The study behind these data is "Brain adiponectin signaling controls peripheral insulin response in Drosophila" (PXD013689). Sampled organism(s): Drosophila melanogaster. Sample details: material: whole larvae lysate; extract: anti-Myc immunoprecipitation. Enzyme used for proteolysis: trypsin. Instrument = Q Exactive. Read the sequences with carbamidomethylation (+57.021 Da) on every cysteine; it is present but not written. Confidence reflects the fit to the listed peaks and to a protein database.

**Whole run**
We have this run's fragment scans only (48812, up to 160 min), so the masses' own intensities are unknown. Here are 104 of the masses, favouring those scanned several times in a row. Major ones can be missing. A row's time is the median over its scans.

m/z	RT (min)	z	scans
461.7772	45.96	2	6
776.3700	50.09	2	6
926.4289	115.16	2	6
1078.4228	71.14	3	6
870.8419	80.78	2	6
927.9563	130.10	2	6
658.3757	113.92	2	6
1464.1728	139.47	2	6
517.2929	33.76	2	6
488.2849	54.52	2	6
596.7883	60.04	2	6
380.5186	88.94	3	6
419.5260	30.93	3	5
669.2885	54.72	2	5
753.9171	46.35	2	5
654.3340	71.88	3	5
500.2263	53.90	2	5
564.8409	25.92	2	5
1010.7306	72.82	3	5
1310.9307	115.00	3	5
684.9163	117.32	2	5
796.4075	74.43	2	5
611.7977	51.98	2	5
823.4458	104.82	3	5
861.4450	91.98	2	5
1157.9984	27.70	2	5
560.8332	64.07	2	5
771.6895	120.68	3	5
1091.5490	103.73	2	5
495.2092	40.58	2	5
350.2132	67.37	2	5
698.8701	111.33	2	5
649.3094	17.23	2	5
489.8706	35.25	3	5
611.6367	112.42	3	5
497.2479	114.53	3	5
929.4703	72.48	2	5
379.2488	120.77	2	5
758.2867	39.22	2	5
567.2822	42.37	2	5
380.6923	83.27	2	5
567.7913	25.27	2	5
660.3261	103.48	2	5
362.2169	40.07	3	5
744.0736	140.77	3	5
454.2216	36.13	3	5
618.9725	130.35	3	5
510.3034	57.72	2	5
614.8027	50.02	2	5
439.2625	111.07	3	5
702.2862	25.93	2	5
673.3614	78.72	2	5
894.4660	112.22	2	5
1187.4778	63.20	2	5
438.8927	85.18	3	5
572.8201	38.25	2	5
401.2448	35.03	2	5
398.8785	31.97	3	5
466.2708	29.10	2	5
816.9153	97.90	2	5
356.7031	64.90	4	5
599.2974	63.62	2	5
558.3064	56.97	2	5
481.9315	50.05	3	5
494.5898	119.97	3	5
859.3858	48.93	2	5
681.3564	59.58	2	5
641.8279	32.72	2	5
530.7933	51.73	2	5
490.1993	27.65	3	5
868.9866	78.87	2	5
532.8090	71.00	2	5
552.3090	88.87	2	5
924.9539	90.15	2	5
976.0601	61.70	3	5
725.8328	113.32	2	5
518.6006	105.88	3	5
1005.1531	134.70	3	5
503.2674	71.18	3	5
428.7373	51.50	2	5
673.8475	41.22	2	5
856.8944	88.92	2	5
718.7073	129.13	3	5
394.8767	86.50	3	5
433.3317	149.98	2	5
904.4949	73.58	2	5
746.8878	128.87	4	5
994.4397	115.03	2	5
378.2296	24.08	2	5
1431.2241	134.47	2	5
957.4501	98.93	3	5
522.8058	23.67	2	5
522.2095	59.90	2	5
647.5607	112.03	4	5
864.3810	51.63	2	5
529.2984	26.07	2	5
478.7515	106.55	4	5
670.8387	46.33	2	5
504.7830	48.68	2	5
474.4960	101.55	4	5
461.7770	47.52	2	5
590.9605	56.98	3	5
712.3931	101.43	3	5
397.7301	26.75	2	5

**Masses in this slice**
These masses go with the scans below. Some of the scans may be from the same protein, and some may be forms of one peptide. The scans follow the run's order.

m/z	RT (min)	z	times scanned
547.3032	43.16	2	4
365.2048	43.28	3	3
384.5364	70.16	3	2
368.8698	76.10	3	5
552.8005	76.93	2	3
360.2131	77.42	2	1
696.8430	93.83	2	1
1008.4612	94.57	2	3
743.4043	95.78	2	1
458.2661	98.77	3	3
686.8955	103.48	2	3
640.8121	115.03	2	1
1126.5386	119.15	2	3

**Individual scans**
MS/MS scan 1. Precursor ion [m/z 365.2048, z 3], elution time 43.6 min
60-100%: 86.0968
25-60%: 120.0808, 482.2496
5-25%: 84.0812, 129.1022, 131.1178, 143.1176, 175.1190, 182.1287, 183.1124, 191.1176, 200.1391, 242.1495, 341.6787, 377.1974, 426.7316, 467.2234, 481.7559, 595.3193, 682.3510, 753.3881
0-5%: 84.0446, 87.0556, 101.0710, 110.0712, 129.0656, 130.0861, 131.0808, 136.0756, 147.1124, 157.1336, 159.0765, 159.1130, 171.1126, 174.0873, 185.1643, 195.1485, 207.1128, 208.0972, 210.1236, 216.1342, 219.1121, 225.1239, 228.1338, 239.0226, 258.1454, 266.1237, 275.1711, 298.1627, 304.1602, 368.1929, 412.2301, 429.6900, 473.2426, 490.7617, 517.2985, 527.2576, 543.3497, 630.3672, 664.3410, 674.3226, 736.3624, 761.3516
Likeliest peptide: IQVASKYER, 99%
From: Troponin T, skeletal muscle (up, P19351)
Interpreted peaks:
  86.0968 immonium L/I
  482.2496 y8-NH3(2+)
  753.3881 y6
  682.3510 y5
  467.2234 y3
  481.7559 y8-H2O(2+)
  377.1974 y6(2+)
  341.6787 y5(2+)
  175.1190 y1
  426.7316 y7(2+)
  84.0812 immonium K-NH3
  200.1391 QV-CO internal
  595.3193 y4
  143.1176 VA-CO internal
  242.1495 b2
  216.1342 SK internal
  171.1126 VA internal
  298.1627 y4(2+)
  84.0446 immonium E-H2O
  225.1239 b2-NH3
  304.1602 y2
  101.0710 immonium Q
  228.1338 QV internal
  368.1929 y6-H2O(2+)
  131.0808 AS-CO internal
  258.1454 VAS internal
  136.0756 immonium Y
  490.7617 y8(2+)
  159.0765 AS internal
  736.3624 y6-NH3
  664.3410 y5-H2O
Apparently also in the isolation window: AFNSFDHQK, 3+, precursor 365.17. Ions: y1 147.1124, b2 219.1121, y2 275.1711, y3 412.2301, y4 527.2576, y5 674.3226, y6 761.3516

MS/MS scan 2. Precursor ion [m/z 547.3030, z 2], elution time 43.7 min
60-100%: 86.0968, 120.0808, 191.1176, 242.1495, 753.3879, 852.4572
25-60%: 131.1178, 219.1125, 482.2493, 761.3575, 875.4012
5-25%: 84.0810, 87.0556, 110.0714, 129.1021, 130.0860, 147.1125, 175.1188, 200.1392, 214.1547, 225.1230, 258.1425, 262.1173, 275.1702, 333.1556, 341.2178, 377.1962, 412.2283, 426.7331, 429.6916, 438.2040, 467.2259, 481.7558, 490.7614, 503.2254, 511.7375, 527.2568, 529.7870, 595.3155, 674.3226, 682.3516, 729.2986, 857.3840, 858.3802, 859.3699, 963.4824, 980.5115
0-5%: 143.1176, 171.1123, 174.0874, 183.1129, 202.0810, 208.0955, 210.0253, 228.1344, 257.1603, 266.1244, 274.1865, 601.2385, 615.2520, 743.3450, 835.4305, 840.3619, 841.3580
Same neutral mass as scan 1, in a different charge state and at about the same time. Recurring here: that scan's y1, y3, y4, y5, y6, y6(2+), y7(2+) and y8(2+).
Likeliest peptide: IQVASKYER, 99%
From: Troponin T, skeletal muscle (up, P19351)
Interpreted peaks:
  86.0968 immonium L/I
  852.4572 y7
  242.1495 b2
  753.3879 y6
  482.2493 y8-NH3(2+)
  682.3516 y5
  481.7558 y8-H2O(2+)
  426.7331 y7(2+)
  225.1230 b2-NH3
  490.7614 y8(2+)
  175.1188 y1
  341.2178 b3
  980.5115 y8
  84.0810 immonium K-NH3
  467.2259 y3
  258.1425 VAS internal
  595.3155 y4
  377.1962 y6(2+)
  214.1547 a2
  200.1392 QV-CO internal
  963.4824 y8-NH3
  228.1344 QV internal
  835.4305 y7-NH3
  171.1123 VA internal
  143.1176 VA-CO internal
Apparently also in the isolation window: AFNSFDHQK, 2+, precursor 547.26. Ions: y1 147.1125, b2 219.1125, y2 275.1702, b3 333.1556, y3 412.2283, y4 527.2568, y5 674.3226, y6 761.3575, y7 875.4012

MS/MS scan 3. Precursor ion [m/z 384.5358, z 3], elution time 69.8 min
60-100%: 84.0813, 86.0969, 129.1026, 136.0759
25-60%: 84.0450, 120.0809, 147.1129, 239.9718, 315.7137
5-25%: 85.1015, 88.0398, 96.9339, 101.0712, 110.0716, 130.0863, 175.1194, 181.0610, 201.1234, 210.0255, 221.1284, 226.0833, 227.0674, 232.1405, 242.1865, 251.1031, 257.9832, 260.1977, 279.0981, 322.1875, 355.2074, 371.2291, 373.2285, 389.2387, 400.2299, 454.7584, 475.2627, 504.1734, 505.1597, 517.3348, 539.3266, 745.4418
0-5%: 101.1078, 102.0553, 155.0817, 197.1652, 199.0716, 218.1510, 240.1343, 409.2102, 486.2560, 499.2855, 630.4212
Likeliest peptide: QDYDLKELK, 99%
From: Troponin T, skeletal muscle (up, P19351)
Interpreted peaks:
  86.0969 immonium L/I
  129.1026 y1-H2O
  136.0759 immonium Y
  84.0813 immonium K-NH3
  84.0450 immonium E-H2O
  315.7137 y5(2+)
  147.1129 y1
  371.2291 y3-H2O
  260.1977 y2
  130.0863 y1-NH3
  251.1031 DY-CO internal
  389.2387 y3
  517.3348 y4
  504.1734 b4-H2O
  505.1597 b4-NH3
  745.4418 y6
  373.2285 y6(2+)
  242.1865 y2-H2O
  279.0981 DY internal
  101.0712 a1
  454.7584 y7(2+)
  227.0674 b2-NH3
  88.0398 immonium D
  226.0833 b2-H2O
  630.4212 y5
  486.2560 DLKE internal
  102.0553 immonium E
  101.1078 immonium K

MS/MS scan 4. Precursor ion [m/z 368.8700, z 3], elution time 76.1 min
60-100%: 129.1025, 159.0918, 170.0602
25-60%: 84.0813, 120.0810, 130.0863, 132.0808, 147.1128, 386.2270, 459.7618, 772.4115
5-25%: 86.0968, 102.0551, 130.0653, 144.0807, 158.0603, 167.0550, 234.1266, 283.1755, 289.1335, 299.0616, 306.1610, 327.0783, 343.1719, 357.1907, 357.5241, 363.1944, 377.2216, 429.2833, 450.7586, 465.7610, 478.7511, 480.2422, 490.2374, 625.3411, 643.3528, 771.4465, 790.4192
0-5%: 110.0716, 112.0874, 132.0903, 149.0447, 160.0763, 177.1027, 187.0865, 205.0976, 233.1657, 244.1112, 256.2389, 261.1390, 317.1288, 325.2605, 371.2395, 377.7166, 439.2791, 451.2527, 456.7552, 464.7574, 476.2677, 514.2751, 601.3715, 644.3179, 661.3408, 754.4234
Likeliest peptide: WFGERPGKK, 99%
From: Troponin T, skeletal muscle (up, P19351)
Interpreted peaks:
  159.0918 immonium W
  129.1025 y1-H2O
  120.0810 immonium F
  84.0813 immonium K-NH3
  459.7618 y8(2+)
  386.2270 y7(2+)
  147.1128 y1
  130.0863 y1-NH3
  363.1944 prec-NH3(3+)
  771.4465 y7
  283.1755 PGK internal
  306.1610 a2
  450.7586 y8-H2O(2+)
  377.2216 y7-H2O(2+)
  429.2833 y4
  490.2374 FGER internal
  343.1719 GER internal
  102.0551 immonium E
  377.7166 y7-NH3(2+)
  451.2527 y8-NH3(2+)
  112.0874 immonium R-NH3
  754.4234 y7-NH3
  439.2791 RPGK internal

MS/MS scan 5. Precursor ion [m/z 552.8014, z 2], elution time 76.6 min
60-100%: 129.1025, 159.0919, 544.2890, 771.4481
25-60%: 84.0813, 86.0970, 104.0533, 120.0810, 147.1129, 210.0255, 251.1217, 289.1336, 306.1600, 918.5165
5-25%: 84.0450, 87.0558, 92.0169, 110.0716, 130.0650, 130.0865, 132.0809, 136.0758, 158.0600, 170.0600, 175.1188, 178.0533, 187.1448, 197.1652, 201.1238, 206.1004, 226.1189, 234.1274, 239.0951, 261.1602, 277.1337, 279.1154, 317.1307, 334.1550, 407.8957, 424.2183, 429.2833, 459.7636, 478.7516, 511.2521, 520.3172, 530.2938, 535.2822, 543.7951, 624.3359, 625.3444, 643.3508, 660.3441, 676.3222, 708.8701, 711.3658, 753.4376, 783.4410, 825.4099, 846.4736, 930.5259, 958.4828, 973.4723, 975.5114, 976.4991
Same neutral mass as scan 4, in a different charge state and at about the same time. Shared peaks include that scan's y1, y4, y7 and y8(2+).
Likeliest peptide: WFGERPGKK, 95%
From: Troponin T, skeletal muscle (up, P19351)
Interpreted peaks:
  771.4481 y7
  129.1025 y1-H2O
  159.0919 immonium W
  544.2890 prec-NH3(2+)
  84.0813 immonium K-NH3
  306.1600 a2
  918.5165 y8
  147.1129 y1
  120.0810 immonium F
  130.0865 y1-NH3
  958.4828 b8
  459.7636 y8(2+)
  334.1550 b2
  543.7951 prec-H2O(2+)
  676.3222 b5
  84.0450 immonium E-H2O
  429.2833 y4
  753.4376 y7-H2O
Apparently also in the isolation window: MFNSISYNK, 2+, precursor 552.26. Ions: b2 279.1154, y3 424.2183, y4 511.2521, y5 624.3359, y6 711.3658, y7 825.4099

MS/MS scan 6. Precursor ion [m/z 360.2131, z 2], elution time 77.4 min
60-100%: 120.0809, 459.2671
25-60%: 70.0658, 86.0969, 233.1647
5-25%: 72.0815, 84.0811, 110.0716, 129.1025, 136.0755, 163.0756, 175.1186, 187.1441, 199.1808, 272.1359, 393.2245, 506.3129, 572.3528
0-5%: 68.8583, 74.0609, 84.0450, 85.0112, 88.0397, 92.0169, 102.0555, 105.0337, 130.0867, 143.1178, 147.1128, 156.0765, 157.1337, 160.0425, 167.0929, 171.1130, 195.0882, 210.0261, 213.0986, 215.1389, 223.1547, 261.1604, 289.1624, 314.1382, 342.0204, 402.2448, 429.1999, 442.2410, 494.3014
Likeliest peptide: no confident match

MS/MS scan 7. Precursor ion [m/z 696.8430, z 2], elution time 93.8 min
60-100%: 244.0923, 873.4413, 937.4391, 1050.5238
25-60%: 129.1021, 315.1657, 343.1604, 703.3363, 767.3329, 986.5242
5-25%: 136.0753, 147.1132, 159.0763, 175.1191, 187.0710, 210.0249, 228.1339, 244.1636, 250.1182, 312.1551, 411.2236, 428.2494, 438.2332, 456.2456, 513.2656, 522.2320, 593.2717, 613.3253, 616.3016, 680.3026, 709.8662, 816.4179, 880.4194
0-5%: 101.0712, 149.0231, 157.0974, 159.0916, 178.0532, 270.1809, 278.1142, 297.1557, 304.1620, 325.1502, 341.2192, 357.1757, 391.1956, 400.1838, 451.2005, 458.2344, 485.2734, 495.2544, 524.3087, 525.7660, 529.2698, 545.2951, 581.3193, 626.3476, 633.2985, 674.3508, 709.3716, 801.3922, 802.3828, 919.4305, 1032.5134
Likeliest peptide: DAGVLGLSSAAM(+15.99)ER, 99%
From: Troponin T, skeletal muscle (up, P19351)
Interpreted peaks:
  244.0923 b3
  937.4391 y9
  1050.5238 y10
  873.4413 y9-CH4SO
  343.1604 b4
  767.3329 y7
  315.1657 a4
  986.5242 y10-CH4SO
  703.3363 y7-CH4SO
  129.1021 GV-CO internal
  680.3026 y6
  880.4194 y8
  187.0710 b2
  593.2717 y5
  616.3016 y6-CH4SO
  816.4179 y8-CH4SO
  513.2656 b6
  522.2320 y4
  228.1339 AGV internal
  175.1191 y1
  456.2456 b5
  159.0763 a2
  438.2332 b5-H2O
  428.2494 a5
  341.2192 AGVL internal
  485.2734 a6
  529.2698 y5-CH4SO
  304.1620 y2
  626.3476 b7
  495.2544 b6-H2O
  919.4305 y9-H2O
  270.1809 GVL internal
  157.0974 GV internal
  458.2344 y4-CH4SO
  525.7660 y10(2+)
  451.2005 y3
  325.1502 b4-H2O
  1032.5134 y10-H2O

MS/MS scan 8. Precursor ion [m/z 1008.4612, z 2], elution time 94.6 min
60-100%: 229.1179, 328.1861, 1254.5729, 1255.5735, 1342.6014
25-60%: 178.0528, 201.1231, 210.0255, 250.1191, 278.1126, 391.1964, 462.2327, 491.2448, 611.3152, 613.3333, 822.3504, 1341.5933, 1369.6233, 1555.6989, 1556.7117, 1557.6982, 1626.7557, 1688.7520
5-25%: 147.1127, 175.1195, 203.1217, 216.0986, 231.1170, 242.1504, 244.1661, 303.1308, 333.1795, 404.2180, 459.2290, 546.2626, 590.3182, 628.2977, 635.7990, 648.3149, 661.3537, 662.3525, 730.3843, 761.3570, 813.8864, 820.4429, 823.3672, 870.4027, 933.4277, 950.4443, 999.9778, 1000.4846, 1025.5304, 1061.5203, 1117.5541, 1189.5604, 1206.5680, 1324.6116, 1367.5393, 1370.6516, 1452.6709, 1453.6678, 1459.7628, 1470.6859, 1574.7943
Likeliest peptide: no confident match

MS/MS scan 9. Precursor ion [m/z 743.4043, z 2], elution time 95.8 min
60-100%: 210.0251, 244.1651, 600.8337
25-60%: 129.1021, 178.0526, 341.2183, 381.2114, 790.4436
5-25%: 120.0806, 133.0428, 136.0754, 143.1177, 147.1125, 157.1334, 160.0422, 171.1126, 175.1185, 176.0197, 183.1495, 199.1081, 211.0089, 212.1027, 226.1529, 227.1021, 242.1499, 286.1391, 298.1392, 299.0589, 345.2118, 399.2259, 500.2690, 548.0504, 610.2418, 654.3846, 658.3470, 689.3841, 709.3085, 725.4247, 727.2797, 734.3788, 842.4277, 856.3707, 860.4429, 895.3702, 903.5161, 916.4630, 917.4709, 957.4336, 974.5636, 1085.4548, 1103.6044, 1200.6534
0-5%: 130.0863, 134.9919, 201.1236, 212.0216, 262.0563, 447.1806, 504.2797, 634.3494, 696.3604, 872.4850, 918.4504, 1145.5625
Likeliest peptide: GLDPEALTGKYPPK, 99%
From: Troponin T, skeletal muscle (up, P19351)
Interpreted peaks:
  244.1651 y2
  600.8337 y11(2+)
  341.2183 y3
  129.1021 y1-H2O
  790.4436 y7
  147.1125 y1
  974.5636 y9
  143.1177 a2
  171.1126 b2
  136.0754 immonium Y
  227.1021 PE internal
  1200.6534 y11
  298.1392 PEA internal
  286.1391 b3
  199.1081 PE-CO internal
  658.3470 y12(2+)
  1103.6044 y10
  226.1529 y2-H2O
  504.2797 y4
  130.0863 y1-NH3
  696.3604 b7

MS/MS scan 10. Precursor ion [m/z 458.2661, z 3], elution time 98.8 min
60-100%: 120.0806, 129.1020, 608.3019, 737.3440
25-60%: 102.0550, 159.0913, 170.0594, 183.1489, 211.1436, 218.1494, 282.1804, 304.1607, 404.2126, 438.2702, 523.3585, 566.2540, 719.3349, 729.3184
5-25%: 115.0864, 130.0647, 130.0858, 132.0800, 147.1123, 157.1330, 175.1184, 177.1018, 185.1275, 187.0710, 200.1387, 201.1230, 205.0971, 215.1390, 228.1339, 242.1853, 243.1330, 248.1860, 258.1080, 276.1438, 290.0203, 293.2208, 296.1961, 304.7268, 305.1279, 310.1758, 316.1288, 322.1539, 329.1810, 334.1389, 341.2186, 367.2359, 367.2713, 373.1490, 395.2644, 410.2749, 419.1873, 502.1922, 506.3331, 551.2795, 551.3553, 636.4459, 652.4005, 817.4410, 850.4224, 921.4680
Likeliest peptide: IKPLAIEGFGEAK, 99%
From: Troponin T, skeletal muscle (up, P19351)
Interpreted peaks:
  608.3019 y6
  129.1020 y1-H2O
  737.3440 y7
  120.0806 immonium F
  404.2126 y4
  218.1494 y2
  282.1804 PLA internal
  523.3585 b5
  719.3349 y7-H2O
  102.0550 immonium E
  410.2749 KPLA internal
  147.1123 y1
  395.2644 PLAI internal
  551.2795 y5
  506.3331 b5-NH3
  921.4680 y9
  276.1438 y5(2+)
  850.4224 y8
  130.0858 y1-NH3
  334.1389 EGF internal
  258.1080 GEA internal
  242.1853 b2
  200.1387 y2-H2O
  316.1288 EGF-H2O internal
  636.4459 b6
  329.1810 y3-H2O
  201.1230 y2-NH3

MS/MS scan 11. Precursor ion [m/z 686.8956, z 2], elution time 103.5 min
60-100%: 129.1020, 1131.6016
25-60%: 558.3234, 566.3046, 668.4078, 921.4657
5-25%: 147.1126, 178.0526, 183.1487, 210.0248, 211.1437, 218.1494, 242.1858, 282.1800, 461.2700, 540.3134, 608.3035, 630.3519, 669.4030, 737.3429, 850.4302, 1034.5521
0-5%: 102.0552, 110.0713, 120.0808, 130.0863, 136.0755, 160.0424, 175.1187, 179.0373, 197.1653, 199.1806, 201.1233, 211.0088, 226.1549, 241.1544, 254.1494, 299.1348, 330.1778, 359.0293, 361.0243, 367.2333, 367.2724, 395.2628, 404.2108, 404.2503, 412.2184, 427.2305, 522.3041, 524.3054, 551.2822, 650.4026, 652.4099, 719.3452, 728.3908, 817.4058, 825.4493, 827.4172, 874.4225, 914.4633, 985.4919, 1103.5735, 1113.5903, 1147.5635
Same neutral mass as scan 10, in a different charge state, but 5 min later. Shared peaks include that scan's y1, y2, y4, y5, y6, y7, y8 and y9.
Likeliest peptide: IKPLAIEGFGEAK, 99%
From: Troponin T, skeletal muscle (up, P19351)
Interpreted peaks:
  129.1020 y1-H2O
  1131.6016 y11
  921.4657 y9
  566.3046 y11(2+)
  608.3035 y6
  737.3429 y7
  850.4302 y8
  1034.5521 y10
  282.1800 PLA internal
  242.1858 b2
  147.1126 y1
  218.1494 y2
  630.3519 y12(2+)
  130.0863 y1-NH3
  395.2628 PLAI internal
  120.0808 immonium F
  201.1233 y2-NH3
  1113.5903 y11-H2O
  551.2822 y5
  524.3054 PLAIE internal
  404.2108 y4
  102.0552 immonium E

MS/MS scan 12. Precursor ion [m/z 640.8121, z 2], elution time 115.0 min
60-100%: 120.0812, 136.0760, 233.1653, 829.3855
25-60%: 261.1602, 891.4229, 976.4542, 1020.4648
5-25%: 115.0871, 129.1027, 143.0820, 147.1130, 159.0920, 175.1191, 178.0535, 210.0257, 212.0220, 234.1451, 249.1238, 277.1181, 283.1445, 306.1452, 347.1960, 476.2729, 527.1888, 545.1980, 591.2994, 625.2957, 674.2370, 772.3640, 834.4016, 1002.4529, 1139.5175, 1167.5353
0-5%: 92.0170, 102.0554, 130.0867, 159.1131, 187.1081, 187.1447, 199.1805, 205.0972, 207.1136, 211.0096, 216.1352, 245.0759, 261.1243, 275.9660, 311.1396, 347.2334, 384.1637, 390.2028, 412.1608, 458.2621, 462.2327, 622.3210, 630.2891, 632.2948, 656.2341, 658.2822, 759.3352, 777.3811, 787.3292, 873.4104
Likeliest peptide: LFEGGWDEISK, 99%
From: Troponin T, skeletal muscle (up, P19351)
Interpreted peaks:
  233.1653 a2
  120.0812 immonium F
  1020.4648 y9
  891.4229 y8
  261.1602 b2
  1002.4529 y9-H2O
  234.1451 y2
  129.1027 y1-H2O
  1167.5353 y10
  591.2994 y5
  476.2729 y4
  834.4016 y7
  249.1238 FE-CO internal
  277.1181 FE internal
  147.1130 y1
  159.0920 immonium W
  777.3811 y6
  632.2948 prec-NH3(2+)
  347.2334 y3
  102.0554 immonium E
  245.0759 DE internal
  130.0867 y1-NH3
  216.1352 y2-H2O
  390.2028 b3
  458.2621 y4-H2O
  873.4104 y8-H2O
Apparently also in the isolation window: AAYFGFYDTAR, 2+, precursor 641.30. Ions: b2 143.0820, y1 175.1191, b3 306.1452, y4 462.2327, y5 625.2957, y6 772.3640, y7 829.3855, y8 976.4542, y9 1139.5175

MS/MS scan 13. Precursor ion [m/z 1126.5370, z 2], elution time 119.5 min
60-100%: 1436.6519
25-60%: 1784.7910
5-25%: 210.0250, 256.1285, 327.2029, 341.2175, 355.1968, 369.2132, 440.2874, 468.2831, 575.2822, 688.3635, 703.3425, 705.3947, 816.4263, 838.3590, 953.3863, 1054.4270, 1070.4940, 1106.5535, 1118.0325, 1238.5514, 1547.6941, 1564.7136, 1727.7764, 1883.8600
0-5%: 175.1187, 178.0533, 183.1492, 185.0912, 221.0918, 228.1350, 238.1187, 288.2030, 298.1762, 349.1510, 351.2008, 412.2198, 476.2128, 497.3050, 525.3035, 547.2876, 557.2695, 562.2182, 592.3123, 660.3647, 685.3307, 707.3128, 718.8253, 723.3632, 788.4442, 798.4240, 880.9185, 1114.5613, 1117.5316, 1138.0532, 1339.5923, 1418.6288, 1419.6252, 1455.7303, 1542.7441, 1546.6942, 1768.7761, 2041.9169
Likeliest peptide: IPSAVGYQPTLATDMGSMQER, 99%
From: ATP synthase subunit beta, mitochondrial (ATPsynbeta, Q05825)
Interpreted peaks:
  1436.6519 y13
  1784.7910 y16
  816.4263 b8
  1564.7136 y14
  838.3590 y7
  468.2831 b5
  369.2132 b4
  355.1968 PSAV internal
  575.2822 PSAVGY internal
  1547.6941 y14-NH3
  1727.7764 y15
  1054.4270 y9
  256.1285 PSA internal
  440.2874 a5
  1883.8600 y17
  1118.0325 prec-NH3(2+)
  953.3863 y8
  688.3635 b7
  341.2175 a4
  1238.5514 y11
  2041.9169 y19
  175.1187 y1
  1339.5923 y12
  238.1187 PSA-H2O internal
  707.3128 y6
  412.2198 PSAVG internal
  1419.6252 y13-NH3
  183.1492 a2
  349.1510 GYQ internal
  1117.5316 prec-H2O(2+)
  525.3035 b6
  1418.6288 y13-H2O
  298.1762 b3
  185.0912 PS internal
  1546.6942 y14-H2O
  718.8253 y13(2+)
  798.4240 b8-H2O
  351.2008 b4-H2O
  497.3050 a6
  228.1350 AVG internal
  221.0918 GY internal

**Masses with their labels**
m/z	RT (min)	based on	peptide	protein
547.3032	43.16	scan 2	IQVASKYER	up
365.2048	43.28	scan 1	IQVASKYER	up
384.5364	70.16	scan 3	QDYDLKELK	up
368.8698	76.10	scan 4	WFGERPGKK	up
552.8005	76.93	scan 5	WFGERPGKK	up
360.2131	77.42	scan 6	unlabelled	-
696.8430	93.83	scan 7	DAGVLGLSSAAM(+15.99)ER	up
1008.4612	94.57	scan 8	unlabelled	-
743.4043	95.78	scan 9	GLDPEALTGKYPPK	up
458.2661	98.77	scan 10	IKPLAIEGFGEAK	up
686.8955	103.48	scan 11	IKPLAIEGFGEAK	up
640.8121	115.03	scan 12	LFEGGWDEISK	up
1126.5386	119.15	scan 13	IPSAVGYQPTLATDMGSMQER	ATPsynbeta

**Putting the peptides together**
- Scans 1, 2, 3, 4, 5, 7, 9, 10, 11 and 12: 7 peptides of Troponin T, skeletal muscle (up, P19351). These scans cover residues 152-165, 184-196, 225-233, 248-270, 283-293 and 318-326 of its 397 residues.